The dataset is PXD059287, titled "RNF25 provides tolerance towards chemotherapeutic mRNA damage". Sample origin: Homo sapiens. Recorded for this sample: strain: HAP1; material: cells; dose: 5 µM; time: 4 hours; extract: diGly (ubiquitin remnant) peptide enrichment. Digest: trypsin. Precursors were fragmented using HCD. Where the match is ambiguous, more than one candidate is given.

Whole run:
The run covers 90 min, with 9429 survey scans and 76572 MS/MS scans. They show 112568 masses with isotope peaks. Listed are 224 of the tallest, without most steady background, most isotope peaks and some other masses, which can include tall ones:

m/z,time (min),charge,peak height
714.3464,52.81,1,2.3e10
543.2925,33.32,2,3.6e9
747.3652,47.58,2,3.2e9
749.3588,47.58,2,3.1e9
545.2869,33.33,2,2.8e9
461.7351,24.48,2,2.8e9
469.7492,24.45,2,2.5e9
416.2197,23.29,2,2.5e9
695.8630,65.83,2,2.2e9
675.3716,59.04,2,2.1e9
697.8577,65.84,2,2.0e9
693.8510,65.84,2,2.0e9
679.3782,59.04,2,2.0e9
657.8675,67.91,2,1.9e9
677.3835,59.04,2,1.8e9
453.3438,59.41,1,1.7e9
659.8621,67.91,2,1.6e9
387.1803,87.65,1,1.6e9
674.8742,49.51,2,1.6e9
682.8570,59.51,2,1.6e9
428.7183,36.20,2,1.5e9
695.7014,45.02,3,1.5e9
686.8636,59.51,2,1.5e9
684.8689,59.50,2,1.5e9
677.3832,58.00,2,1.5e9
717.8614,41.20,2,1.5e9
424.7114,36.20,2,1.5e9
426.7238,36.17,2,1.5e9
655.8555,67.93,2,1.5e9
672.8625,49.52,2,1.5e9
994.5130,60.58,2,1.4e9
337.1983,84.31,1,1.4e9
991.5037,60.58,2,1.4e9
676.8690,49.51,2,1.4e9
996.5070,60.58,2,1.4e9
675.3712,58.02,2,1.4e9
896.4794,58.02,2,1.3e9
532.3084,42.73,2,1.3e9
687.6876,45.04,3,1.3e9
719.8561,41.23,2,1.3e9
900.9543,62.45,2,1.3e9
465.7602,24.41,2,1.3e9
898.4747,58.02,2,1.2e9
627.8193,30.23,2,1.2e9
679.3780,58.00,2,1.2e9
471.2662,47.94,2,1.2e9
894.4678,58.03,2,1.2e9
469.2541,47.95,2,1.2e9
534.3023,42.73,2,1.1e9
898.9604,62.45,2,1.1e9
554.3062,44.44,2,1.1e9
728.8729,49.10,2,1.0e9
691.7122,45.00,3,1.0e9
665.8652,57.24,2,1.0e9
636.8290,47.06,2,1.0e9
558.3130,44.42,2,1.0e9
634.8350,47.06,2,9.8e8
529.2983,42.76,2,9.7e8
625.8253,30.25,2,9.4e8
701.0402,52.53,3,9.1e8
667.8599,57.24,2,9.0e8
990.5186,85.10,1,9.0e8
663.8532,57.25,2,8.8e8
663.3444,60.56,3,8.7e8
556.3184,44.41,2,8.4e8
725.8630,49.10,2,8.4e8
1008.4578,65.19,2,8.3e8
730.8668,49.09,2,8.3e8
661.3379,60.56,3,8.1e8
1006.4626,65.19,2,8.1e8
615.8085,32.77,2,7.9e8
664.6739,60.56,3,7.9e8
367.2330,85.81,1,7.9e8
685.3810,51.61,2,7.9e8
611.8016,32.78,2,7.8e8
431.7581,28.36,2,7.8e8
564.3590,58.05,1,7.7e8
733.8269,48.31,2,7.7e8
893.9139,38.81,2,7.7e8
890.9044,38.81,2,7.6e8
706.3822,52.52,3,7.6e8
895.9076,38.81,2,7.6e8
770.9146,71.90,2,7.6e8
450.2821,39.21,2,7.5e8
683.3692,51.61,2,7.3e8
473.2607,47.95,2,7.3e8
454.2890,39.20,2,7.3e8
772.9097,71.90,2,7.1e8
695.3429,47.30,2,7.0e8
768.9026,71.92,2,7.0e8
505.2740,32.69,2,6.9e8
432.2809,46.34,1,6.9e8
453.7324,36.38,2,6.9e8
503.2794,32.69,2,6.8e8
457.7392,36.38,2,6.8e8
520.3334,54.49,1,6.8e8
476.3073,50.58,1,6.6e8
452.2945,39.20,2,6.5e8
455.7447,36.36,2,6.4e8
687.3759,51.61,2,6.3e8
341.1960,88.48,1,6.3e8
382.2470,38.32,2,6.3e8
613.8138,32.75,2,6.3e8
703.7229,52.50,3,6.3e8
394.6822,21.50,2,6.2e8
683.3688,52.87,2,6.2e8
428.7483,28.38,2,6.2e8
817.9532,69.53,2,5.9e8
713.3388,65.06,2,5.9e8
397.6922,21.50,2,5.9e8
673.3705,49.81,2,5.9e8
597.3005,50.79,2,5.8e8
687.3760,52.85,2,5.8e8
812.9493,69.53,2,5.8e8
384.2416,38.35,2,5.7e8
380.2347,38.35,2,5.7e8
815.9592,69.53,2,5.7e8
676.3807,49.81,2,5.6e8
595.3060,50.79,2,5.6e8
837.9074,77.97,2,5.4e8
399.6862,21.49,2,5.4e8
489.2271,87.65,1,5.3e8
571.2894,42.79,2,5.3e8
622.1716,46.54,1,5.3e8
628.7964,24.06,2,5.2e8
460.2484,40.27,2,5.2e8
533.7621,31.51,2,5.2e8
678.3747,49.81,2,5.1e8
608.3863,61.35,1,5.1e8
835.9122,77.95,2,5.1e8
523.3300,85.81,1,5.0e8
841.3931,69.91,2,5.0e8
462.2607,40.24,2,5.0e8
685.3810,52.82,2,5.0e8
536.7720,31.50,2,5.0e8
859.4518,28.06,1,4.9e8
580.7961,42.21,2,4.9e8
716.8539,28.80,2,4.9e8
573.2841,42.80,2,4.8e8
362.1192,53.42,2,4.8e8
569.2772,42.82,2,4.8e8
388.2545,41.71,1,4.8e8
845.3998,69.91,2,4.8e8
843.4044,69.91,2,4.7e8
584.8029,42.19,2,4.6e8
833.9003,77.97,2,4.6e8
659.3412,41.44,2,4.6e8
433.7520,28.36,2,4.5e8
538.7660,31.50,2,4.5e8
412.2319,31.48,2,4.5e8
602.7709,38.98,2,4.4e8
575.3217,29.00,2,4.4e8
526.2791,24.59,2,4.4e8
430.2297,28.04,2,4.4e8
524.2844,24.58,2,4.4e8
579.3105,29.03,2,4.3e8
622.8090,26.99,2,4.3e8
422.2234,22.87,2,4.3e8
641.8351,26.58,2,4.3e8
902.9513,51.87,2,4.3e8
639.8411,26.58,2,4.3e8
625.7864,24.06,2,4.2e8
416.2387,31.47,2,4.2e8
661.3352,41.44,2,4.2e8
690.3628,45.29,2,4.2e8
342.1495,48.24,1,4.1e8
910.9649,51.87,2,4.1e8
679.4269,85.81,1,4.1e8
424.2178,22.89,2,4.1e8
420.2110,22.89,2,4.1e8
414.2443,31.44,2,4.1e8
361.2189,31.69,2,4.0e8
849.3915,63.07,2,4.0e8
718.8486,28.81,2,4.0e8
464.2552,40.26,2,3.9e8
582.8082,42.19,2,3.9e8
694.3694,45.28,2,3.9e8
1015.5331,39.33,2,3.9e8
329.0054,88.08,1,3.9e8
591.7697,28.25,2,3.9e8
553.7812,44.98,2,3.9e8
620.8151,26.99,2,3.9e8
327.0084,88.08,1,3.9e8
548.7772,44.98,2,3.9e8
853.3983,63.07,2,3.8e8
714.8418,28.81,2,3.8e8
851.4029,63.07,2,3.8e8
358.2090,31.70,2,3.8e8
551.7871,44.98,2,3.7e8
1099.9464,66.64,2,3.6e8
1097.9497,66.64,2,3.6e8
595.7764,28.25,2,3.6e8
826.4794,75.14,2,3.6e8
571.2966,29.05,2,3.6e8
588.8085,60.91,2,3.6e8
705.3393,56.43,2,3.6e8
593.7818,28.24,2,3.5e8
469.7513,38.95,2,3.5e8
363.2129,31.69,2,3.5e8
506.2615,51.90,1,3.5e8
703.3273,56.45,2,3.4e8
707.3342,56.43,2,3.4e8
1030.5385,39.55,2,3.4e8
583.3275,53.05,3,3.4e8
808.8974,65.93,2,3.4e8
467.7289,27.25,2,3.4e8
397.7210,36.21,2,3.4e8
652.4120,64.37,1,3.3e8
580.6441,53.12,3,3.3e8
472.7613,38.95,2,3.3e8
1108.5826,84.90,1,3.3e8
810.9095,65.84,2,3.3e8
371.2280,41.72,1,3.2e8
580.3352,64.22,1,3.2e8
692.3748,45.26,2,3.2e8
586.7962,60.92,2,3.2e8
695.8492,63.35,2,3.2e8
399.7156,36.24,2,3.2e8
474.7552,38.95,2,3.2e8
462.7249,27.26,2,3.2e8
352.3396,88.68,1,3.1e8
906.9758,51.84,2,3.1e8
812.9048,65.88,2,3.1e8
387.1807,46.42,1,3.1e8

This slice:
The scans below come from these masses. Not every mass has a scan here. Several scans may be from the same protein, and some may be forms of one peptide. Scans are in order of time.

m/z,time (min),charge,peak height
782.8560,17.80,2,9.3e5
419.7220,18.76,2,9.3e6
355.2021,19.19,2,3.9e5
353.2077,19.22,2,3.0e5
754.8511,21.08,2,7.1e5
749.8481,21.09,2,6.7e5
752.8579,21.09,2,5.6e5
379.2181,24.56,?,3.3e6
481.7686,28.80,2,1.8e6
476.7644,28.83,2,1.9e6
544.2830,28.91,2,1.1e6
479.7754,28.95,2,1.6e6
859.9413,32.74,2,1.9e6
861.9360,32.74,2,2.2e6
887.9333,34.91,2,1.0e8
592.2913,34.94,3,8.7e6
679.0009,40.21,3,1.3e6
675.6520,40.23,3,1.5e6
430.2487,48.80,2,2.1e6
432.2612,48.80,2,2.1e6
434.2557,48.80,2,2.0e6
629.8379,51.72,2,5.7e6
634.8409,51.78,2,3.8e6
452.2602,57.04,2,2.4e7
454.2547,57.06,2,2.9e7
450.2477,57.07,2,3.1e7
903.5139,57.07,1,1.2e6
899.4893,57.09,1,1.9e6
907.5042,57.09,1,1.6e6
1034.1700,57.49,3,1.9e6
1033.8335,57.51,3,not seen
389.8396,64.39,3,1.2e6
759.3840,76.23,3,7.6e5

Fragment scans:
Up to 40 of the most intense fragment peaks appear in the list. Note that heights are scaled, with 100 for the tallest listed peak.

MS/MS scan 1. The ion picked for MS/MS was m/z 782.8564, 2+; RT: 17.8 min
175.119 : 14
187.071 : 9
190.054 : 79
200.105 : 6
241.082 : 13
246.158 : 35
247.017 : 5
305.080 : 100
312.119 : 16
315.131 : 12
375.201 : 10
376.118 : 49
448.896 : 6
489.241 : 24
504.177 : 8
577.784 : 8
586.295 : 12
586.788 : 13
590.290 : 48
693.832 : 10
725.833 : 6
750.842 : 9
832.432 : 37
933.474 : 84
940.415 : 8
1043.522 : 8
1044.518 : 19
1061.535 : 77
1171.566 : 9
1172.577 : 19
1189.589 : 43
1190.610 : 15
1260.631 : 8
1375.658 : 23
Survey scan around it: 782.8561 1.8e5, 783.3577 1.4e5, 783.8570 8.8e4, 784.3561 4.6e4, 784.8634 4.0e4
Peptide: [+42.0106]-M[+15.9949]DAQQTK[+114.0429]TNEAR
Chance of being right: 0.99
Source protein: Isoform 2 of NEDD8-activating enzyme E1 regulatory subunit (NAE1, Q13564-2)
Peaks accounted for:
  175.119 y(1)
  246.158 y(2)
  375.201 y(3)
  489.241 y(4)
  590.290 y(5)
  832.432 y(6)
  933.474 y(7)
  1061.535 y(8)
  1189.589 y(9)
  1260.631 y(10)
  1375.658 y(11)
  190.054 b(1)
  305.080 b(2)
  376.118 b(3)
  504.177 b(4)
  1043.522 y(8)-H2O
  1044.518 y(8)-NH3
  1172.577 y(9)-NH3
  586.295 y(9)-H2O++
  586.788 y(9)-NH3++
  241.082 b(2)-CH4SO
  312.119 b(3)-CH4SO
  187.071 internal-DA
  200.105 internal-AQ
  315.131 internal-DAQ

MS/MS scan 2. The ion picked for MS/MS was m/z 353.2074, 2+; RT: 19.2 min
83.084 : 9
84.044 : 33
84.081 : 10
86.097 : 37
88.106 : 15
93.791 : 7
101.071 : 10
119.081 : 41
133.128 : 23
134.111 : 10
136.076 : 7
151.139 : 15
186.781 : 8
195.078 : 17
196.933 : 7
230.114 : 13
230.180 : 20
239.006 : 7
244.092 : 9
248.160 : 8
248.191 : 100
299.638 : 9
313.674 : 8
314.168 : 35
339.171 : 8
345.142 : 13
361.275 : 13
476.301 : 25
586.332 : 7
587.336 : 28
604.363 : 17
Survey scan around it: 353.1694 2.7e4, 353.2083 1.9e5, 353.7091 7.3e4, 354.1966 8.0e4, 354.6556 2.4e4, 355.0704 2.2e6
Peptide: GATDLPK[+4.0251]
Chance of being right: 0.98
Source protein: Tubulinyl-Tyr carboxypeptidase 1 (VASH1, Q7L8A9)
Peaks accounted for:
  151.139 y(1)
  248.191 y(2)
  361.275 y(3)
  476.301 y(4)
  230.114 b(3)
  345.142 b(4)
  133.128 y(1)-H2O
  134.111 y(1)-NH3
  230.180 y(2)-H2O
  101.071 a(2)
  86.097 imm L/I

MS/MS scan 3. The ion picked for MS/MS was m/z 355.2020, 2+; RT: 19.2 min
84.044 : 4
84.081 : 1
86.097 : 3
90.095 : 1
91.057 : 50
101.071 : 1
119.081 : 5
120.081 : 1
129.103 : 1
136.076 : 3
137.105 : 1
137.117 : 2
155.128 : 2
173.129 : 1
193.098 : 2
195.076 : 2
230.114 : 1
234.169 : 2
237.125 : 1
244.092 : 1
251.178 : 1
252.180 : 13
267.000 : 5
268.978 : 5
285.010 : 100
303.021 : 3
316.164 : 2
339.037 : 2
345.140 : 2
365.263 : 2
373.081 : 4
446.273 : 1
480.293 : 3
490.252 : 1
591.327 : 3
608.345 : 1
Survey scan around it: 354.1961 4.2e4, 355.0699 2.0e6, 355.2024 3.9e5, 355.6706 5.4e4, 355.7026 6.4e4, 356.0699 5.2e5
Relative to scan 2, the neutral mass is about 3.99 Da heavier. The peaks in common include that scan's b(3) and b(4). Shifted by that mass: scan 2's y(1) to 155.128, y(2) to 252.180, y(3) to 365.263, y(4) to 480.293.
Peptide: GATDLPK[+8.0142]
Chance of being right: 0.75
Source protein: Tubulinyl-Tyr carboxypeptidase 1 (VASH1, Q7L8A9), if the peptide is right
Peaks accounted for:
  155.128 y(1)
  252.180 y(2)
  365.263 y(3)
  480.293 y(4)
  230.114 b(3)
  345.140 b(4)
  137.117 y(1)-H2O
  234.169 y(2)-H2O
  101.071 a(2)
  86.097 imm L/I

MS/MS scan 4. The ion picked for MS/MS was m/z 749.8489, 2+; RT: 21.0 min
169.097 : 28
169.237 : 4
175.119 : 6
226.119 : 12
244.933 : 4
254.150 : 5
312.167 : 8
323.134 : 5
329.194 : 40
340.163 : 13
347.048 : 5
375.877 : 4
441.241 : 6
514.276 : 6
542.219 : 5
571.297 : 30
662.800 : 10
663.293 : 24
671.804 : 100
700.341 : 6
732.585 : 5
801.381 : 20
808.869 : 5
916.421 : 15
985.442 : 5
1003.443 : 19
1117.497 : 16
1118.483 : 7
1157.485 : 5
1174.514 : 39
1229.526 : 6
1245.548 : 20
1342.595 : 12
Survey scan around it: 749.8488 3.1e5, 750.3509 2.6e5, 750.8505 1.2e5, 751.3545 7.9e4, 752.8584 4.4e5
Peptide: GVPAGNSDTEGGQPGR
Chance of being right: 0.99
Source protein: Apoptotic chromatin condensation inducer in the nucleus (ACIN1, Q9UKV3)
Peaks accounted for:
  175.119 y(1)
  329.194 y(3)
  514.276 y(5)
  571.297 y(6)
  700.341 y(7)
  801.381 y(8)
  916.421 y(9)
  1003.443 y(10)
  1117.497 y(11)
  1174.514 y(12)
  1245.548 y(13)
  1342.595 y(14)
  671.804 y(14)++
  254.150 b(3)
  985.442 b(11)
  312.167 y(3)-NH3
  1157.485 y(12)-NH3
  662.800 y(14)-H2O++
  663.293 y(14)-NH3++
  169.097 internal-PA
  226.119 internal-QP
  340.163 internal-PAGN
  542.219 internal-PAGNSD

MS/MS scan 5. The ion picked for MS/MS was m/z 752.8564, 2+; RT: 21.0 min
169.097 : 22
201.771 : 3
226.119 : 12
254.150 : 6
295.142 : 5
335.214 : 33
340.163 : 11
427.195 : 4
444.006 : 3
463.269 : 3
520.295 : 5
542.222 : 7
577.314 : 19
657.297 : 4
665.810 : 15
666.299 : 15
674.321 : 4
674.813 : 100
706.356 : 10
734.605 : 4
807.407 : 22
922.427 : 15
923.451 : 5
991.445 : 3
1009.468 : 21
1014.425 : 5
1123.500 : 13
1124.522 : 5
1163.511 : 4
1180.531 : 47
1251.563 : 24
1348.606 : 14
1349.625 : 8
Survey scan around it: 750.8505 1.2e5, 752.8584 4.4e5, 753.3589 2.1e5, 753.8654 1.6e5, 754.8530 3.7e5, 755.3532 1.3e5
Relative to scan 4, this peptide measures about 6.02 Da heavier. Shared peaks include scan 4's b(3). Moved by the same mass: that scan's y(3) to 335.214, y(5) to 520.295, y(6) to 577.314, y(7) to 706.356, y(8) to 807.407.
Peptide: GVPAGNSDTEGGQPGR[+6.0201]
Chance of being right: 0.99
Source protein: Apoptotic chromatin condensation inducer in the nucleus (ACIN1, Q9UKV3)
Peaks accounted for:
  335.214 y(3)
  463.269 y(4)
  520.295 y(5)
  577.314 y(6)
  706.356 y(7)
  807.407 y(8)
  922.427 y(9)
  1009.468 y(10)
  1123.500 y(11)
  1180.531 y(12)
  1251.563 y(13)
  1348.606 y(14)
  674.813 y(14)++
  254.150 b(3)
  991.445 y(10)-H2O
  1163.511 y(12)-NH3
  665.810 y(14)-H2O++
  666.299 y(14)-NH3++
  169.097 internal-PA
  226.119 internal-QP
  340.163 internal-PAGN
  427.195 internal-PAGNS
  542.222 internal-PAGNSD

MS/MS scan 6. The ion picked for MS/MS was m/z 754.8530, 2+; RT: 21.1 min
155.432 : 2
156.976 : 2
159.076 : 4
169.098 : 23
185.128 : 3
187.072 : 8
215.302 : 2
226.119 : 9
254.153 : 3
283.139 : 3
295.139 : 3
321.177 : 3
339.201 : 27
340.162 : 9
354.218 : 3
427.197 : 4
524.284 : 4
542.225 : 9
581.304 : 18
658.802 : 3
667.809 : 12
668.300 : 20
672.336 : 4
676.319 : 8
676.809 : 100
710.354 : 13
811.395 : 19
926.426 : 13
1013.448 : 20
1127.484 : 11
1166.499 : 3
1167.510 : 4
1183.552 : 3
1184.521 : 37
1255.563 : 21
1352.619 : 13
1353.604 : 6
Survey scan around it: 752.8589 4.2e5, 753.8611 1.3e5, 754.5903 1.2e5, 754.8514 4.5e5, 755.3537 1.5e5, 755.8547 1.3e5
Relative to scan 4, the neutral mass is about 10.01 Da heavier. Recurring here: scan 4's b(3). Shifted by that mass: scan 4's y(1) to 185.128, y(3) to 339.201, y(5) to 524.284, y(6) to 581.304, y(7) to 710.354.
Peptide: GVPAGNSDTEGGQPGR[+10.0083]
Chance of being right: 0.99
Source protein: Apoptotic chromatin condensation inducer in the nucleus (ACIN1, Q9UKV3)
Peaks accounted for:
  185.128 y(1)
  339.201 y(3)
  524.284 y(5)
  581.304 y(6)
  710.354 y(7)
  811.395 y(8)
  926.426 y(9)
  1013.448 y(10)
  1127.484 y(11)
  1184.521 y(12)
  1255.563 y(13)
  1352.619 y(14)
  676.809 y(14)++
  254.153 b(3)
  1166.499 y(12)-H2O
  1167.510 y(12)-NH3
  667.809 y(14)-H2O++
  668.300 y(14)-NH3++
  159.076 internal-EG-CO
  169.098 internal-PA
  187.072 internal-EG
  226.119 internal-QP
  283.139 internal-GQP
  340.162 internal-PAGN
  427.197 internal-PAGNS
  542.225 internal-PAGNSD

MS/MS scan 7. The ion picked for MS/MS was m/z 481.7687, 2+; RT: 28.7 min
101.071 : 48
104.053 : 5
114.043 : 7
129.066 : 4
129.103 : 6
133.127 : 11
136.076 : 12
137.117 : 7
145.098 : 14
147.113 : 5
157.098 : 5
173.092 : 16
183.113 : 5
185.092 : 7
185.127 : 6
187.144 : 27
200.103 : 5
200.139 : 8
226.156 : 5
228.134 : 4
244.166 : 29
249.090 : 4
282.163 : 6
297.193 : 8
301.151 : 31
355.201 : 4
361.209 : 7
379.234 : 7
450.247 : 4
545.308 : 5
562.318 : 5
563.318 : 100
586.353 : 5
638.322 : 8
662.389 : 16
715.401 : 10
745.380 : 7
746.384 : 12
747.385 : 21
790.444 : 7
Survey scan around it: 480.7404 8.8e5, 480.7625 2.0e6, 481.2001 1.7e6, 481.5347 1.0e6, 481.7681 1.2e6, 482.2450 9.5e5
Peptide: TAQVPSPPR[+10.0083]
Chance of being right: 0.99
Source protein: Apoptotic chromatin condensation inducer in the nucleus (ACIN1, Q9UKV3)
Peaks accounted for:
  185.127 y(1)
  379.234 y(3)
  563.318 y(5)
  282.163 y(5)++
  662.389 y(6)
  790.444 y(7)
  173.092 b(2)
  301.151 b(3)
  545.308 y(5)-H2O
  145.098 a(2)
  157.098 internal-PS-CO
  185.092 internal-PS
  200.103 internal-AQ
  200.139 internal-QV-CO
  228.134 internal-QV
  101.071 imm Q

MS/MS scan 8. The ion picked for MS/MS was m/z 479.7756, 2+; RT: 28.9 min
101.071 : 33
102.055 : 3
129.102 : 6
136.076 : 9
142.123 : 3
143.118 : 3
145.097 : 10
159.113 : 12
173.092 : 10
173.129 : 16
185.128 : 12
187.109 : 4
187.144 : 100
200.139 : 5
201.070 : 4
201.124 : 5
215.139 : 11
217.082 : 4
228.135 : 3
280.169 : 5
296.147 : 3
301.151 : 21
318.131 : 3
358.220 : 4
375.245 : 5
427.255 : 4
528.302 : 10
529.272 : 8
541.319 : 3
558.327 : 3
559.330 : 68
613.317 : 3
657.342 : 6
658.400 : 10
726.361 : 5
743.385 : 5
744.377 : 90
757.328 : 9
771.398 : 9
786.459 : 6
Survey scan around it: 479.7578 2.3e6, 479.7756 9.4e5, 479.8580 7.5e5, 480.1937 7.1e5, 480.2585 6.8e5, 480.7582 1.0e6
Compared with scan 7, the neutral mass is about 3.99 Da lighter. Shared peaks include that scan's b(2) and b(3). Moved by the same mass, divided by the ion's charge: scan 7's y(3) to 375.245, y(5) to 559.330, y(5)++ to 280.169, y(6) to 658.400, y(7) to 786.459.
Peptide: TAQVPSPPR[+6.0201]
Chance of being right: 0.99
Source protein: Apoptotic chromatin condensation inducer in the nucleus (ACIN1, Q9UKV3)
Peaks accounted for:
  375.245 y(3)
  559.330 y(5)
  280.169 y(5)++
  658.400 y(6)
  786.459 y(7)
  173.092 b(2)
  301.151 b(3)
  358.220 y(3)-NH3
  541.319 y(5)-H2O
  145.097 a(2)
  101.071 imm Q

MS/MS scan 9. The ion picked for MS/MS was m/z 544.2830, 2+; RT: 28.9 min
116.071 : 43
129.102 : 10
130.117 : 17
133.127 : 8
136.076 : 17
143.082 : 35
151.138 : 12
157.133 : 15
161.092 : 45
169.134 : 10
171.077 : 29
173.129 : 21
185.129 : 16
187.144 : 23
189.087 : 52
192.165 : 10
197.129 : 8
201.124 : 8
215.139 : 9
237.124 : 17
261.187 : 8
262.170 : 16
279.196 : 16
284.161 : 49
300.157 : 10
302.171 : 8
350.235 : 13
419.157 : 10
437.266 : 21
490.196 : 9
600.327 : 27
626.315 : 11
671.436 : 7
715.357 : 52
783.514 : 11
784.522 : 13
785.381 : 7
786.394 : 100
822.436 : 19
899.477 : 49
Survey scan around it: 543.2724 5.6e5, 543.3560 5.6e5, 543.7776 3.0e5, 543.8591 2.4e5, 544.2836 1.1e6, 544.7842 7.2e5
Peptide: STLADYSAQK[+4.0251]
Chance of being right: 0.99
Source protein: Apoptotic chromatin condensation inducer in the nucleus (ACIN1, Q9UKV3)
Peaks accounted for:
  151.138 y(1)
  279.196 y(2)
  350.235 y(3)
  437.266 y(4)
  600.327 y(5)
  715.357 y(6)
  786.394 y(7)
  899.477 y(8)
  189.087 b(2)
  302.171 b(3)
  133.127 y(1)-H2O
  261.187 y(2)-H2O
  262.170 y(2)-NH3
  171.077 b(2)-H2O
  284.161 b(3)-H2O
  161.092 a(2)
  157.133 internal-LA-CO
  185.129 internal-LA
  187.144 internal-TL-CO
  197.129 internal-TL-H2O
  215.139 internal-TL
  300.157 internal-LAD
  136.076 imm Y

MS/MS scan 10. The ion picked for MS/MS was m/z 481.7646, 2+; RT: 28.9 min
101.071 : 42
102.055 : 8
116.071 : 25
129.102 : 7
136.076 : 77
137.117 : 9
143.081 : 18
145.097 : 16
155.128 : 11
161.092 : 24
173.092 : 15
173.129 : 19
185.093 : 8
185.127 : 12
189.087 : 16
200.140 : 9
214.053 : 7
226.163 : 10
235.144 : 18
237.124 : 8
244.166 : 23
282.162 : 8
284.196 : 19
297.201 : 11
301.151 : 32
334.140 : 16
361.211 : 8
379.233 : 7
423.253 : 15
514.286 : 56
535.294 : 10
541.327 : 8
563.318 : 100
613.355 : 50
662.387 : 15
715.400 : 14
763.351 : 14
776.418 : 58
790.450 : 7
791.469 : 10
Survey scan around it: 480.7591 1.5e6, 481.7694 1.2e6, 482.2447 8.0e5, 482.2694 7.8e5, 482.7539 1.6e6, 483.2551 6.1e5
Same precursor as scan 7 and at about the same time. The peaks in common include scan 7's b(2), b(3), y(1), y(3), y(5), y(5)++, y(6) and y(7).
Peptide: TAQVPSPPR[+10.0083]
Chance of being right: 0.90
Source protein: Apoptotic chromatin condensation inducer in the nucleus (ACIN1, Q9UKV3)
Peaks accounted for:
  185.127 y(1)
  379.233 y(3)
  563.318 y(5)
  282.162 y(5)++
  662.387 y(6)
  790.450 y(7)
  173.092 b(2)
  301.151 b(3)
  145.097 a(2)
  101.071 imm Q

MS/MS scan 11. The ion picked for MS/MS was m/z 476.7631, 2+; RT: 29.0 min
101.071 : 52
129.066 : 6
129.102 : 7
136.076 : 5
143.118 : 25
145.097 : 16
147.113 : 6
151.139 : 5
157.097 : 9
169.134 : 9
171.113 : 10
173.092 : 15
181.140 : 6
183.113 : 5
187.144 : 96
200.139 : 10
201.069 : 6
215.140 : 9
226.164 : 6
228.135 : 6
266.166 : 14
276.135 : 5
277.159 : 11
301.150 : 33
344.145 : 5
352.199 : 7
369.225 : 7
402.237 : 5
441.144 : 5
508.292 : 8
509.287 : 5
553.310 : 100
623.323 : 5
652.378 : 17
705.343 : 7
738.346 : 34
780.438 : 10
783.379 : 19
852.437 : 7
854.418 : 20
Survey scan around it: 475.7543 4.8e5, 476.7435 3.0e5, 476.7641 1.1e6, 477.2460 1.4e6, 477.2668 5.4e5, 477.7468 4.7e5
Relative to scan 8, this peptide measures about 6.02 Da lighter. Shared peaks include that scan's b(2) and b(3). Moved by the same mass, divided by the ion's charge: that scan's y(3) to 369.225, y(5) to 553.310, y(5)++ to 277.159, y(6) to 652.378, y(7) to 780.438.
Peptide: TAQVPSPPR
Chance of being right: 0.99
Source protein: Apoptotic chromatin condensation inducer in the nucleus (ACIN1, Q9UKV3)
Peaks accounted for:
  369.225 y(3)
  553.310 y(5)
  277.159 y(5)++
  652.378 y(6)
  780.438 y(7)
  173.092 b(2)
  301.150 b(3)
  352.199 y(3)-NH3
  145.097 a(2)
  101.071 imm Q

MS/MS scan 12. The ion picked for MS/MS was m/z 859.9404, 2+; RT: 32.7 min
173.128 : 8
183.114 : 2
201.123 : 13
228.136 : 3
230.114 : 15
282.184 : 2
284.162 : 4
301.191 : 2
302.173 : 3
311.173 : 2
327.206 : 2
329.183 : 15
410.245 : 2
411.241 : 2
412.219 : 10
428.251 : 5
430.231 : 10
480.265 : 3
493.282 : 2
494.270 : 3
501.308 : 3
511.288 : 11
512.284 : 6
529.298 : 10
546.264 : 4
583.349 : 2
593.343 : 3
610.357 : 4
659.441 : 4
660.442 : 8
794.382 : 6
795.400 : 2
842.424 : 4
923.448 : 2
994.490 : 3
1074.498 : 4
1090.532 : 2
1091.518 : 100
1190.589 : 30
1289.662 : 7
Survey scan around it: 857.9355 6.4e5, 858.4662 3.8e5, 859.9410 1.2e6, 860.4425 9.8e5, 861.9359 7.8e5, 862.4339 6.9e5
Peptide: TVTQVVPAEGQENGQR[+6.0201]
Chance of being right: 0.90
Source protein: Apoptotic chromatin condensation inducer in the nucleus (ACIN1, Q9UKV3)
Peaks accounted for:
  480.265 y(4)
  794.382 y(7)
  1091.518 y(10)
  546.264 y(10)++
  1190.589 y(11)
  1289.662 y(12)
  201.123 b(2)
  302.173 b(3)
  430.231 b(4)
  529.298 b(5)
  1074.498 y(10)-NH3
  183.114 b(2)-H2O
  284.162 b(3)-H2O
  412.219 b(4)-H2O
  511.288 b(5)-H2O
  610.357 b(6)-H2O
  173.128 a(2)
  501.308 a(5)
  228.136 internal-QV
  230.114 internal-TQ
  311.173 internal-VTQ-H2O
  327.206 internal-QVV
  329.183 internal-VTQ
  428.251 internal-VTQV

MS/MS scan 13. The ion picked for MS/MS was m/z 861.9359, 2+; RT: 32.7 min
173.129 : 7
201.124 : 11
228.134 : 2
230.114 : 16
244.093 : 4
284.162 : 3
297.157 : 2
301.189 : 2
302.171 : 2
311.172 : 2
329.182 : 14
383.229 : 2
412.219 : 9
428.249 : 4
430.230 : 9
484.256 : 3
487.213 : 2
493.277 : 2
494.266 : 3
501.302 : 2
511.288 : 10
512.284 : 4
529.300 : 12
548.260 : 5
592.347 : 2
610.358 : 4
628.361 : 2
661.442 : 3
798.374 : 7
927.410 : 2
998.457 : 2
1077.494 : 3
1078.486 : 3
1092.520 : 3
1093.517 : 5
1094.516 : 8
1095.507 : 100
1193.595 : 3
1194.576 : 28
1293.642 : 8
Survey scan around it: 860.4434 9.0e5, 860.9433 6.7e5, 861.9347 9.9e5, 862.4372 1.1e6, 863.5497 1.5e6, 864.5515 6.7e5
Compared with scan 12, the neutral mass is about 3.99 Da heavier. Shared peaks include that scan's b(2), b(3), b(4) and b(5). Shifted by that mass, divided by the ion's charge: scan 12's y(4) to 484.256, y(7) to 798.374, y(10) to 1095.507, y(10)++ to 548.260, y(11) to 1194.576.
Peptide: TVTQVVPAEGQENGQR[+10.0083]
Chance of being right: 0.99
Source protein: Apoptotic chromatin condensation inducer in the nucleus (ACIN1, Q9UKV3)
Peaks accounted for:
  484.256 y(4)
  798.374 y(7)
  927.410 y(8)
  998.457 y(9)
  1095.507 y(10)
  548.260 y(10)++
  1194.576 y(11)
  1293.642 y(12)
  201.124 b(2)
  302.171 b(3)
  430.230 b(4)
  529.300 b(5)
  628.361 b(6)
  1077.494 y(10)-H2O
  1078.486 y(10)-NH3
  284.162 b(3)-H2O
  412.219 b(4)-H2O
  511.288 b(5)-H2O
  610.358 b(6)-H2O
  173.129 a(2)
  501.302 a(5)
  228.134 internal-QV
  230.114 internal-TQ
  244.093 internal-EN
  311.172 internal-VTQ-H2O
  329.182 internal-VTQ
  428.249 internal-VTQV

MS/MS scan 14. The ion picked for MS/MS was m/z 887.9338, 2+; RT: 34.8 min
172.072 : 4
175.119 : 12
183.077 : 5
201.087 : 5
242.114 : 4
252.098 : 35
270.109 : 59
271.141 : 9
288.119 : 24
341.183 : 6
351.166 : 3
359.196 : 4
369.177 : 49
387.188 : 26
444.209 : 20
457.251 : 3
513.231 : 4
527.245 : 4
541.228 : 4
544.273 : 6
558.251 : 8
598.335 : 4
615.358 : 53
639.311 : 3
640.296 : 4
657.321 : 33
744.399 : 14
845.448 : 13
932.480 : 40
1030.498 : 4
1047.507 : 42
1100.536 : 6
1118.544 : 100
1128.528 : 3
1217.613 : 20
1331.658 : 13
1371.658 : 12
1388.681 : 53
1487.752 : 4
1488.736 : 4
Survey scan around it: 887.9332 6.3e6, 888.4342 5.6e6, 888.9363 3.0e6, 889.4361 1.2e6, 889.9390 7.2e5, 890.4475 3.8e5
Peptide: [+42.0106]-ASSVGNVADSTEPTK[+114.0429]R
Chance of being right: 0.99
Source protein: UDP-N-acetylglucosamine--peptide N-acetylglucosaminyltransferase 110 kDa subunit (OGT, O15294)
Peaks accounted for:
  175.119 y(1)
  615.358 y(4)
  744.399 y(5)
  845.448 y(6)
  932.480 y(7)
  1047.507 y(8)
  1118.544 y(9)
  1217.613 y(10)
  1331.658 y(11)
  1388.681 y(12)
  1487.752 y(13)
  201.087 b(2)
  288.119 b(3)
  387.188 b(4)
  444.209 b(5)
  558.251 b(6)
  657.321 b(7)
  598.335 y(4)-NH3
  1100.536 y(9)-H2O
  1371.658 y(12)-NH3
  183.077 b(2)-H2O
  270.109 b(3)-H2O
  369.177 b(4)-H2O
  541.228 b(6)-NH3
  639.311 b(7)-H2O
  640.296 b(7)-NH3
  359.196 a(4)
  172.072 internal-GN
  271.141 internal-VGN

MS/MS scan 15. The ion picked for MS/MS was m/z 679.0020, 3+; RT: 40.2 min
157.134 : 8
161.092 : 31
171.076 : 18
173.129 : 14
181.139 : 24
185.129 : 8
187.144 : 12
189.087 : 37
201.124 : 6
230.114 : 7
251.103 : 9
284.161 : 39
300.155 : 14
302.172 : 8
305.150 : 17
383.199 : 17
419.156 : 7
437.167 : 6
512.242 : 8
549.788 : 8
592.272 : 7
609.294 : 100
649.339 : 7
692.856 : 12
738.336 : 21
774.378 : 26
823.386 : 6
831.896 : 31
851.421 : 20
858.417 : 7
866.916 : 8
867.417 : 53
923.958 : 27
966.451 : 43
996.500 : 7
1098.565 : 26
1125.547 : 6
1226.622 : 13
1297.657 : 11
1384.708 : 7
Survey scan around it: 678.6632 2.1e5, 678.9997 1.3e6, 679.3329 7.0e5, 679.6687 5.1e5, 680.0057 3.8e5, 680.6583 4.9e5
Compared with scan 9, this peptide measures about 947.43 Da heavier. The peaks in common include that scan's b(2) and b(3). Moved by the same mass: scan 9's y(1) to 1098.565 (y(9) here), y(2) to 1226.622 (y(10) here), y(4) to 1384.708 (y(12) here).
Peptide: STLADYSAQK[+4.0251]DLEPESDR[+6.0201]
Chance of being right: 0.99
Source protein: Apoptotic chromatin condensation inducer in the nucleus (ACIN1, Q9UKV3)
Peaks accounted for:
  181.139 y(1)
  383.199 y(3)
  512.242 y(4)
  609.294 y(5)
  305.150 y(5)++
  851.421 y(7)
  966.451 y(8)
  1098.565 y(9)
  549.788 y(9)++
  1226.622 y(10)
  1384.708 y(12)
  692.856 y(12)++
  774.378 y(13)++
  831.896 y(14)++
  867.417 y(15)++
  923.958 y(16)++
  189.087 b(2)
  302.172 b(3)
  738.336 b(7)
  1297.657 b(12)
  649.339 b(12)++
  592.272 y(5)-NH3
  823.386 y(14)-NH3++
  858.417 y(15)-H2O++
  171.076 b(2)-H2O
  284.161 b(3)-H2O
  161.092 a(2)
  157.134 internal-LA-CO
  185.129 internal-LA
  251.103 internal-YS
  300.155 internal-LAD
  437.167 internal-ADYS

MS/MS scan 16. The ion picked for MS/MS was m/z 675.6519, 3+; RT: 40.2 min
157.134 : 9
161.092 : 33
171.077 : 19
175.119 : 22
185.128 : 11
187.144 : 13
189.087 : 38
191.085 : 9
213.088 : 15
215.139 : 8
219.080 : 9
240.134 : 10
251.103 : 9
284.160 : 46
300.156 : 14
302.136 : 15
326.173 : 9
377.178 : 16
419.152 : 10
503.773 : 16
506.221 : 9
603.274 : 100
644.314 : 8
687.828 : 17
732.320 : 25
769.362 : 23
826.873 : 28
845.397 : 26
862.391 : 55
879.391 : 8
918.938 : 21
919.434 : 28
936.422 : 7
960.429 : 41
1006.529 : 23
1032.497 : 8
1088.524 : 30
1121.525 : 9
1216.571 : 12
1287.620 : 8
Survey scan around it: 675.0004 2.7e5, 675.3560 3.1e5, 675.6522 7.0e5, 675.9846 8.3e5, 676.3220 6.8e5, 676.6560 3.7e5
Relative to scan 15, the neutral mass is about 10.05 Da lighter. Recurring here: that scan's b(2). Shifted by that mass, divided by the ion's charge: scan 15's y(9) to 1088.524, y(12)++ to 687.828, y(13)++ to 769.362, y(14)++ to 826.873, y(15)++ to 862.391.
Peptide: STLADYSAQKDLEPESDR
Chance of being right: 0.99
Source protein: Apoptotic chromatin condensation inducer in the nucleus (ACIN1, Q9UKV3)
Peaks accounted for:
  175.119 y(1)
  377.178 y(3)
  506.221 y(4)
  603.274 y(5)
  732.320 y(6)
  845.397 y(7)
  960.429 y(8)
  1088.524 y(9)
  1287.620 y(11)
  644.314 y(11)++
  687.828 y(12)++
  769.362 y(13)++
  826.873 y(14)++
  862.391 y(15)++
  918.938 y(16)++
  189.087 b(2)
  171.077 b(2)-H2O
  284.160 b(3)-H2O
  161.092 a(2)
  157.134 internal-LA-CO
  185.128 internal-LA
  187.144 internal-TL-CO
  215.139 internal-TL
  251.103 internal-YS
  300.156 internal-LAD
  919.434 y(16)++ isotope

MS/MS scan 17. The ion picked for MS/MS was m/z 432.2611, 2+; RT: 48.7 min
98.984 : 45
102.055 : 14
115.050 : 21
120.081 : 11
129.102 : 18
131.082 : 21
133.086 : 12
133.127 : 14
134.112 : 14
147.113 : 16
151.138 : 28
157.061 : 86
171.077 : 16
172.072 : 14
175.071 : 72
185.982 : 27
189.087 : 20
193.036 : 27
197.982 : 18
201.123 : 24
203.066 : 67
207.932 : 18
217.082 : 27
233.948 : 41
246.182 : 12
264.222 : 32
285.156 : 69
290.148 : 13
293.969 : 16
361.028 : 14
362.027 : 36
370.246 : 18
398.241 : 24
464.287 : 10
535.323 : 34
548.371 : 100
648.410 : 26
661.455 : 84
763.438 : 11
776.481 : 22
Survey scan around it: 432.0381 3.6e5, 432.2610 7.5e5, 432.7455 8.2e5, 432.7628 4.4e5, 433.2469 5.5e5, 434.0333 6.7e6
Peptide: SDLGNLLK[+4.0251]
Chance of being right: 0.99
Source protein: UDP-N-acetylglucosamine--peptide N-acetylglucosaminyltransferase 110 kDa subunit (OGT, O15294)
Peaks accounted for:
  151.138 y(1)
  264.222 y(2)
  246.182 y(4)++
  548.371 y(5)
  661.455 y(6)
  776.481 y(7)
  203.066 b(2)
  133.127 y(1)-H2O
  134.112 y(1)-NH3
  175.071 a(2)
  285.156 internal-LGN
  398.241 internal-LGNL

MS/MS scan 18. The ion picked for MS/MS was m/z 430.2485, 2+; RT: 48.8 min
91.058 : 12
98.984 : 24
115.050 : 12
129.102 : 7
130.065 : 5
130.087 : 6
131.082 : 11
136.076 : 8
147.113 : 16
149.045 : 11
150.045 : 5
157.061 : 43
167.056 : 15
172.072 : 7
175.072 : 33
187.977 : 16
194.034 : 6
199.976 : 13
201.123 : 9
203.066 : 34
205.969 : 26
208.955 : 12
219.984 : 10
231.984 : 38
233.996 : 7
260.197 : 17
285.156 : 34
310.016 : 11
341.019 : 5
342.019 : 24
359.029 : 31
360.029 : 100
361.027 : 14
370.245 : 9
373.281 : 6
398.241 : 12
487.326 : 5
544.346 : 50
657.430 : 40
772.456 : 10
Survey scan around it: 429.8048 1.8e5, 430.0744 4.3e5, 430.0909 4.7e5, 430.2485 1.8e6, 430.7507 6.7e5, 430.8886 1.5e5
Against scan 17, the neutral mass is about 4.03 Da lighter. Recurring here: scan 17's b(2). Moved by the same mass: that scan's y(1) to 147.113, y(2) to 260.197, y(5) to 544.346, y(6) to 657.430, y(7) to 772.456.
Peptide: SDLGNLLK
Chance of being right: 0.99
Source protein: UDP-N-acetylglucosamine--peptide N-acetylglucosaminyltransferase 110 kDa subunit (OGT, O15294)
Peaks accounted for:
  147.113 y(1)
  260.197 y(2)
  373.281 y(3)
  487.326 y(4)
  544.346 y(5)
  657.430 y(6)
  772.456 y(7)
  203.066 b(2)
  129.102 y(1)-H2O
  130.087 y(1)-NH3
  175.072 a(2)
  285.156 internal-LGN
  398.241 internal-LGNL

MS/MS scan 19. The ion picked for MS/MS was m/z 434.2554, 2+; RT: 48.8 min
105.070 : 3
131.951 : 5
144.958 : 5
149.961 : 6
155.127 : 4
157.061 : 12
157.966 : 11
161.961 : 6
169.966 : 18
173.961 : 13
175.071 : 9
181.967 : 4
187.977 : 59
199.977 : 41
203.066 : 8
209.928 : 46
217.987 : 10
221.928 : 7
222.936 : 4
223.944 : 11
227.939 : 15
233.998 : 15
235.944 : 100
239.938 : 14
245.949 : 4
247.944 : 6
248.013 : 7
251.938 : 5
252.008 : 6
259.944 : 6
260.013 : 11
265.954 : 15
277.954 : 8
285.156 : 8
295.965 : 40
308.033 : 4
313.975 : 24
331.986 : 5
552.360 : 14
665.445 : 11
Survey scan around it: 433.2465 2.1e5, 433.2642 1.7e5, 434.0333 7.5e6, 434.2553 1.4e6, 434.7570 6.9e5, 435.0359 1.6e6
Peptide: SDLGNLLK[+8.0142]
Chance of being right: 0.35
Source protein: UDP-N-acetylglucosamine--peptide N-acetylglucosaminyltransferase 110 kDa subunit (OGT, O15294), if the peptide is right
Peaks accounted for:
  155.127 y(1)
  552.360 y(5)
  665.445 y(6)
  203.066 b(2)
  175.071 a(2)

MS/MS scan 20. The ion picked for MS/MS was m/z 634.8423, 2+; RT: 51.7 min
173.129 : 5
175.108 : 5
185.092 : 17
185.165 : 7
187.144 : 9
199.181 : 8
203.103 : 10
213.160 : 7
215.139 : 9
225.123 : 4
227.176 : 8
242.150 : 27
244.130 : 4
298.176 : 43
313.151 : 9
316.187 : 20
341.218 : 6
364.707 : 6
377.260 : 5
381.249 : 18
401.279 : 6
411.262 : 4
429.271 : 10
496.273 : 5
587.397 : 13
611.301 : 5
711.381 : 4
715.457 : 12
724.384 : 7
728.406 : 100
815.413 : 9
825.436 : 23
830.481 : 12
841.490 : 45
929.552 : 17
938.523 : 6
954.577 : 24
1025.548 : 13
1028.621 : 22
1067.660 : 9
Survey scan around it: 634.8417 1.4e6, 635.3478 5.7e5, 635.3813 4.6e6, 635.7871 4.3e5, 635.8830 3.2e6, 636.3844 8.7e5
Peptide: SGVSITIDDPVR[+10.0083]
Chance of being right: 0.99
Source protein: Apoptotic chromatin condensation inducer in the nucleus (ACIN1, Q9UKV3)
Peaks accounted for:
  381.249 y(3)
  496.273 y(4)
  611.301 y(5)
  724.384 y(6)
  825.436 y(7)
  938.523 y(8)
  1025.548 y(9)
  244.130 b(3)
  313.151 b(4)-H2O

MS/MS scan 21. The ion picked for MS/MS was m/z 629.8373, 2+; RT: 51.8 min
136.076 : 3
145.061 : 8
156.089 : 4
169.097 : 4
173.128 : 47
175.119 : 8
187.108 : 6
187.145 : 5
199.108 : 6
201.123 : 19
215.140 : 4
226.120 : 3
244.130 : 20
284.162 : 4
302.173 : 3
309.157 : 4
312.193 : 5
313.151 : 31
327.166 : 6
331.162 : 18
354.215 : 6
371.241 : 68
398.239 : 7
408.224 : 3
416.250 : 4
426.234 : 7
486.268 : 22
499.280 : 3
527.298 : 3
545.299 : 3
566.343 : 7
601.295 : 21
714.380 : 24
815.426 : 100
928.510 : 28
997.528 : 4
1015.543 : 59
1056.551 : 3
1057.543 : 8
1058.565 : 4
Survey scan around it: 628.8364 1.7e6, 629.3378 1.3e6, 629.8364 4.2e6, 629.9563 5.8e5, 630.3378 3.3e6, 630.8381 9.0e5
Relative to scan 20, this peptide measures about 10.01 Da lighter. Recurring here: that scan's b(3). Moved by the same mass: that scan's y(3) to 371.241, y(4) to 486.268, y(5) to 601.295, y(6) to 714.380, y(7) to 815.426.
Peptide: SGVSITIDDPVR
Chance of being right: 0.99
Source protein: Apoptotic chromatin condensation inducer in the nucleus (ACIN1, Q9UKV3)
Peaks accounted for:
  175.119 y(1)
  371.241 y(3)
  486.268 y(4)
  601.295 y(5)
  714.380 y(6)
  815.426 y(7)
  928.510 y(8)
  1015.543 y(9)
  145.061 b(2)
  244.130 b(3)
  331.162 b(4)
  545.299 b(6)
  354.215 y(3)-NH3
  997.528 y(9)-H2O
  226.120 b(3)-H2O
  313.151 b(4)-H2O
  426.234 b(5)-H2O
  169.097 internal-VS-H2O
  173.128 internal-SI-CO
  187.108 internal-VS
  187.145 internal-IT-CO
  201.123 internal-SI
  215.140 internal-IT
  284.162 internal-SIT-H2O
  302.173 internal-SIT

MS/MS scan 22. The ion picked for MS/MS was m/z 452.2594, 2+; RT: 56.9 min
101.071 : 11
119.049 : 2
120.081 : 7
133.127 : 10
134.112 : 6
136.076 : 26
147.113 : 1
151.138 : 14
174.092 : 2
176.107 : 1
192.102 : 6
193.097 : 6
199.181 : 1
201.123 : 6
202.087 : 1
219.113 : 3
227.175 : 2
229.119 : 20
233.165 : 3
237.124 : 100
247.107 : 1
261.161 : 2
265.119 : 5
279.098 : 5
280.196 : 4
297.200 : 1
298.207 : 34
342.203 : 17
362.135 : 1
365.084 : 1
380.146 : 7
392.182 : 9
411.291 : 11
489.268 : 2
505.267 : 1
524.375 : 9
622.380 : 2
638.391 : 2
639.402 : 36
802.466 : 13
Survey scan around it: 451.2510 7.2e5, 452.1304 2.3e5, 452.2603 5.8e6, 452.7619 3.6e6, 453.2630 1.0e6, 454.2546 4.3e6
Peptide: TYDLLFK[+4.0251]
Chance of being right: 0.99
Source protein: Ras-related protein Rab-10 (RAB10, P61026)
Peaks accounted for:
  151.138 y(1)
  298.207 y(2)
  411.291 y(3)
  524.375 y(4)
  639.402 y(5)
  802.466 y(6)
  265.119 b(2)
  380.146 b(3)
  133.127 y(1)-H2O
  134.112 y(1)-NH3
  280.196 y(2)-H2O
  622.380 y(5)-NH3
  247.107 b(2)-H2O
  362.135 b(3)-H2O
  237.124 a(2)
  199.181 internal-LL-CO
  201.123 internal-DL-CO
  227.175 internal-LL
  229.119 internal-DL
  233.165 internal-LF-CO
  261.161 internal-LF
  279.098 internal-YD
  342.203 internal-DLL
  392.182 internal-YDL
  505.267 internal-YDLL
  120.081 imm F
  136.076 imm Y

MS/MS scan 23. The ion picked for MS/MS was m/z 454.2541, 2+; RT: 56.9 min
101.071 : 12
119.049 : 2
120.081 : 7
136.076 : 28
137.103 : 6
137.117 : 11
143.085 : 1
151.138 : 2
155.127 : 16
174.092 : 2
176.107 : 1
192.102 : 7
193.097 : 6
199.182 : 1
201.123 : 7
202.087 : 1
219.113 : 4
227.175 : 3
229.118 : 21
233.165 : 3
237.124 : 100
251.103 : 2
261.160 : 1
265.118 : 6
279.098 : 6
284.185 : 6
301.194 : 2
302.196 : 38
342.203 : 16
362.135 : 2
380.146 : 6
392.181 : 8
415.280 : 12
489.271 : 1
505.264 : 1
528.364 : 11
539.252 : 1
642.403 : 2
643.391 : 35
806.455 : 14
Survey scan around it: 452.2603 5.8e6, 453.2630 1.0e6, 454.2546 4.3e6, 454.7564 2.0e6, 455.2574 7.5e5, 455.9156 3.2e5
Against scan 22, this peptide measures about 3.99 Da heavier. Recurring here: scan 22's b(2) and b(3). Shifted by that mass: scan 22's y(1) to 155.127, y(2) to 302.196, y(3) to 415.280, y(4) to 528.364, y(5) to 643.391.
Peptide: TYDLLFK[+8.0142]
Chance of being right: 0.99
Source protein: Ras-related protein Rab-10 (RAB10, P61026)
Peaks accounted for:
  155.127 y(1)
  302.196 y(2)
  415.280 y(3)
  528.364 y(4)
  643.391 y(5)
  806.455 y(6)
  265.118 b(2)
  380.146 b(3)
  137.117 y(1)-H2O
  284.185 y(2)-H2O
  362.135 b(3)-H2O
  237.124 a(2)
  199.182 internal-LL-CO
  201.123 internal-DL-CO
  227.175 internal-LL
  229.118 internal-DL
  233.165 internal-LF-CO
  251.103 internal-YD-CO
  261.160 internal-LF
  279.098 internal-YD
  342.203 internal-DLL
  392.181 internal-YDL
  489.271 internal-DLLF
  505.264 internal-YDLL
  120.081 imm F
  136.076 imm Y

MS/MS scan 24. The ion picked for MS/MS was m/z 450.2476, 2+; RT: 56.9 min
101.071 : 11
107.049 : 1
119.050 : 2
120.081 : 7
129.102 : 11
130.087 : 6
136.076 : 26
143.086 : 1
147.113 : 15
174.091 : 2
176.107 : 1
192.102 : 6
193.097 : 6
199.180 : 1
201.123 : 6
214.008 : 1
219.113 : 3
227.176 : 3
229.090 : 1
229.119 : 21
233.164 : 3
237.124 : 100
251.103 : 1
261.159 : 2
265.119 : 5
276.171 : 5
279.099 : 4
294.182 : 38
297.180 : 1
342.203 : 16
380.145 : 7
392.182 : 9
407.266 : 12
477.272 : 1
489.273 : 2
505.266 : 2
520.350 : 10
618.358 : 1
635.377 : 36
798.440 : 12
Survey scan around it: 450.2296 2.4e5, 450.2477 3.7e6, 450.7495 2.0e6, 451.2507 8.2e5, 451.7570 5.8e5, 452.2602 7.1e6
Compared with scan 22, this peptide measures about 4.02 Da lighter. Recurring here: scan 22's b(2) and b(3). Moved by the same mass: that scan's y(1) to 147.113, y(2) to 294.182, y(3) to 407.266, y(4) to 520.350, y(5) to 635.377.
Peptide: TYDLLFK
Chance of being right: 0.99
Source protein: Ras-related protein Rab-10 (RAB10, P61026)
Peaks accounted for:
  147.113 y(1)
  294.182 y(2)
  407.266 y(3)
  520.350 y(4)
  635.377 y(5)
  798.440 y(6)
  265.119 b(2)
  380.145 b(3)
  129.102 y(1)-H2O
  130.087 y(1)-NH3
  276.171 y(2)-H2O
  237.124 a(2)
  199.180 internal-LL-CO
  201.123 internal-DL-CO
  227.176 internal-LL
  229.119 internal-DL
  233.164 internal-LF-CO
  251.103 internal-YD-CO
  261.159 internal-LF
  279.099 internal-YD
  342.203 internal-DLL
  392.182 internal-YDL
  489.273 internal-DLLF
  505.266 internal-YDLL
  120.081 imm F
  136.076 imm Y

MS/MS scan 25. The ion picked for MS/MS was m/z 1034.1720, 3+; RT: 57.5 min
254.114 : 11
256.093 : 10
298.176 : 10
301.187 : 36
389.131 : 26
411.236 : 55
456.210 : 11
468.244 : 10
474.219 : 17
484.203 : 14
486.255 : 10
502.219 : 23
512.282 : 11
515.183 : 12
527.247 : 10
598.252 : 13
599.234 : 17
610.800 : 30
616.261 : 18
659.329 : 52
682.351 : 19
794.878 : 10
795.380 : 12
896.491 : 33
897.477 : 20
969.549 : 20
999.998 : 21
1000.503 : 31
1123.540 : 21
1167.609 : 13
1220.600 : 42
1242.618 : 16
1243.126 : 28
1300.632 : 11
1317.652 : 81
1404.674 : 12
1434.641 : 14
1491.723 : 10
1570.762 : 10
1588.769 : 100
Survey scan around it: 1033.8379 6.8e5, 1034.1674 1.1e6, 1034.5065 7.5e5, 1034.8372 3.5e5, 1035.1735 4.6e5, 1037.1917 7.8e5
Peptide: GTDDLNPVTSTPAK[+114.0429]PSSPPPEFSFNTPGK with an M+1 precursor
Chance of being right: 0.90
Source protein: Zinc transporter 6 (SLC30A6, Q6NXT4)
Peaks accounted for:
  301.187 y(3)
  1123.540 y(10)
  1220.600 y(11)
  610.800 y(11)++
  1317.652 y(12)
  659.329 y(12)++
  1404.674 y(13)
  1491.723 y(14)
  1588.769 y(15)
  794.878 y(15)++
  999.998 y(18)++
  1242.618 y(23)++
  389.131 b(4)
  502.219 b(5)
  616.261 b(6)
  1300.632 y(12)-NH3
  1570.762 y(15)-H2O
  256.093 b(3)-H2O
  484.203 b(5)-H2O
  598.252 b(6)-H2O
  599.234 b(6)-NH3
  474.219 a(5)
  298.176 internal-PVT
  411.236 internal-PAK[+114.0429]
  486.255 internal-PVTST
  512.282 internal-TPAK[+114.0429]
  682.351 internal-PAK[+114.0429]PSS
  795.380 y(15)++ isotope
  1000.503 y(18)++ isotope
  1243.126 y(23)++ isotope

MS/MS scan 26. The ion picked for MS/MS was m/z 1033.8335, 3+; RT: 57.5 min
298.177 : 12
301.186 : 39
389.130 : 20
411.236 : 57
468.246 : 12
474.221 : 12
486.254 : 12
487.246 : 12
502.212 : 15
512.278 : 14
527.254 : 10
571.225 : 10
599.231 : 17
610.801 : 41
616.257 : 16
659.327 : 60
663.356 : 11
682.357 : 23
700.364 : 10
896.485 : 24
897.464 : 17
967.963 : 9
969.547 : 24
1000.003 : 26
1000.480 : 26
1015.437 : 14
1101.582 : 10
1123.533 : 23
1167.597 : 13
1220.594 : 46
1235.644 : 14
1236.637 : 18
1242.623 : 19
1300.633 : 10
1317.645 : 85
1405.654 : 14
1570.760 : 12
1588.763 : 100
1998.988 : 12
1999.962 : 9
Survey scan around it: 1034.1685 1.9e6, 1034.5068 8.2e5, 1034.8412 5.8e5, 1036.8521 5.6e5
Peptide: GTDDLNPVTSTPAK[+114.0429]PSSPPPEFSFNTPGK
Chance of being right: 0.90
Source protein: Zinc transporter 6 (SLC30A6, Q6NXT4)
Peaks accounted for:
  301.186 y(3)
  1123.533 y(10)
  1220.594 y(11)
  610.801 y(11)++
  1317.645 y(12)
  659.327 y(12)++
  1588.763 y(15)
  1998.988 y(18)
  1000.003 y(18)++
  1242.623 y(23)++
  389.130 b(4)
  502.212 b(5)
  616.257 b(6)
  1570.760 y(15)-H2O
  599.231 b(6)-NH3
  474.221 a(5)
  298.177 internal-PVT
  411.236 internal-PAK[+114.0429]
  486.254 internal-PVTST

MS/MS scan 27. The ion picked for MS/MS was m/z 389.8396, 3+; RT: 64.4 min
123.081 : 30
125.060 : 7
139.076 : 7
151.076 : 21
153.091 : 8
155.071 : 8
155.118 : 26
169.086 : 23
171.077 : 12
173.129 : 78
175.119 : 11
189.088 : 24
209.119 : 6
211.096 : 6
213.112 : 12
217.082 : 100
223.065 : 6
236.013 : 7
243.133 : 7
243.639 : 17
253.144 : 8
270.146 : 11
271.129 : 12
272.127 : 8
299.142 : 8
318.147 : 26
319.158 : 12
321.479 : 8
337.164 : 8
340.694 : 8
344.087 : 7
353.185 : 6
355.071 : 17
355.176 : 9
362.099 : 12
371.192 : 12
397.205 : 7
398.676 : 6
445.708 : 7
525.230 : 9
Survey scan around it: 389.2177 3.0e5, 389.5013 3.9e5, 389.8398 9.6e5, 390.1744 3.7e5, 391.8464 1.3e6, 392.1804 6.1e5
Peptide: no confident match

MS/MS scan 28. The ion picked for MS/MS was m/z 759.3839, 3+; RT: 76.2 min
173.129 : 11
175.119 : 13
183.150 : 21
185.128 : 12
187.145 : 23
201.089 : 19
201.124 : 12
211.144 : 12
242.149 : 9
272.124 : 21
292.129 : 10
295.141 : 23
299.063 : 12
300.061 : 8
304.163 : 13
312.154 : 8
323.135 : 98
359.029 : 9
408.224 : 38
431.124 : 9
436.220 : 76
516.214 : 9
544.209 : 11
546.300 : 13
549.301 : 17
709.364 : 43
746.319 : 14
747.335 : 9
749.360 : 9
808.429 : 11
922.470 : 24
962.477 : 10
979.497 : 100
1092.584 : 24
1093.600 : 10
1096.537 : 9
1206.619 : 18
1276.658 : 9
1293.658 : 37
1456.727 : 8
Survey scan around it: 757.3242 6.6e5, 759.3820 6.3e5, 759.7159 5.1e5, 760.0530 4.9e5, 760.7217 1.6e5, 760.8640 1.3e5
Peptide: [-17.0265]-QNPLLAEAYSNLGNVYK[+114.0429]ER
Chance of being right: 0.99
Source protein: UDP-N-acetylglucosamine--peptide N-acetylglucosaminyltransferase 110 kDa subunit (OGT, O15294)
Peaks accounted for:
  175.119 y(1)
  304.163 y(2)
  546.300 y(3)
  709.364 y(4)
  808.429 y(5)
  922.470 y(6)
  979.497 y(7)
  1092.584 y(8)
  1206.619 y(9)
  1293.658 y(10)
  1456.727 y(11)
  323.135 b(3)
  436.220 b(4)
  549.301 b(5)
  962.477 y(7)-NH3
  295.141 a(3)
  408.224 a(4)
  183.150 internal-PL-CO
  185.128 internal-LA
  201.089 internal-AE
  211.144 internal-PL
  272.124 internal-AEA

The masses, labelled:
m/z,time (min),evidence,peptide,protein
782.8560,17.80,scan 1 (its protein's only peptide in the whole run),[+42.0106]-M[+15.9949]DAQQTK[+114.0429]TNEAR,NAE1 (rests on one peptide)
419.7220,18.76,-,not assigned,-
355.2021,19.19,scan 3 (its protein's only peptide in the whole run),GATDLPK[+8.0142] (uncertain),"VASH1, if the peptide is right (rests on one peptide)"
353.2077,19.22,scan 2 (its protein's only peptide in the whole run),GATDLPK[+4.0251],VASH1 (rests on one peptide)
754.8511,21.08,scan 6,GVPAGNSDTEGGQPGR[+10.0083],ACIN1
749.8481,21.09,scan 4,GVPAGNSDTEGGQPGR,ACIN1
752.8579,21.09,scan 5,GVPAGNSDTEGGQPGR[+6.0201],ACIN1
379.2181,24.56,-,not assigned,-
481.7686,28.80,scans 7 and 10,TAQVPSPPR[+10.0083],ACIN1
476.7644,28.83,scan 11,TAQVPSPPR,ACIN1
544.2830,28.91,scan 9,STLADYSAQK[+4.0251],ACIN1
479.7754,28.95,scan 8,TAQVPSPPR[+6.0201],ACIN1
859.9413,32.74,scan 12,TVTQVVPAEGQENGQR[+6.0201],ACIN1
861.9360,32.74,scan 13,TVTQVVPAEGQENGQR[+10.0083],ACIN1
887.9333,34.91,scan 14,[+42.0106]-ASSVGNVADSTEPTK[+114.0429]R,OGT
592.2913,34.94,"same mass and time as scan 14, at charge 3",[+42.0106]-ASSVGNVADSTEPTK[+114.0429]R,OGT
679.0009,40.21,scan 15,STLADYSAQK[+4.0251]DLEPESDR[+6.0201],ACIN1
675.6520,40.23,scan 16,STLADYSAQKDLEPESDR,ACIN1
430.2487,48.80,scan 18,SDLGNLLK,OGT
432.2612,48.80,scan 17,SDLGNLLK[+4.0251],OGT
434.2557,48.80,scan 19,SDLGNLLK[+8.0142] (only a guess),"OGT, if the peptide is right"
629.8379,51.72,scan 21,SGVSITIDDPVR,ACIN1
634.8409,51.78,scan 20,SGVSITIDDPVR[+10.0083],ACIN1
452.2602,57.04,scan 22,TYDLLFK[+4.0251],RAB10
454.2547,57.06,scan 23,TYDLLFK[+8.0142],RAB10
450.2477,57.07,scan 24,TYDLLFK,RAB10
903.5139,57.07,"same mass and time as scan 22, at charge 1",TYDLLFK[+4.0251],RAB10
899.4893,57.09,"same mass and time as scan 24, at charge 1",TYDLLFK,RAB10
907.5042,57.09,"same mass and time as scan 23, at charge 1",TYDLLFK[+8.0142],RAB10
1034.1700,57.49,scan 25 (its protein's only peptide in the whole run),GTDDLNPVTSTPAK[+114.0429]PSSPPPEFSFNTPGK with an M+1 precursor,SLC30A6 (rests on one peptide)
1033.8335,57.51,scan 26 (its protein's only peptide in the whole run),GTDDLNPVTSTPAK[+114.0429]PSSPPPEFSFNTPGK,SLC30A6 (rests on one peptide)
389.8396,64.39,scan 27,not assigned,-
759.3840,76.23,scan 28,[-17.0265]-QNPLLAEAYSNLGNVYK[+114.0429]ER,OGT

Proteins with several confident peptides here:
- Scans 4, 5, 6, 7, 8, 9, 10, 11, 12, 13, 15, 16, 20 and 21: 6 peptides of Apoptotic chromatin condensation inducer in the nucleus (ACIN1, Q9UKV3). These scans cover residues 507-524, 832-847, 920-935 and 987-1007 of its 1341 residues.
- Scans 14, 17, 18 and 28: 3 peptides of UDP-N-acetylglucosamine--peptide N-acetylglucosaminyltransferase 110 kDa subunit (OGT, O15294). These scans cover residues 2-17, 84-102 and 161-168 of its 1046 residues. Scan 19 may belong here too.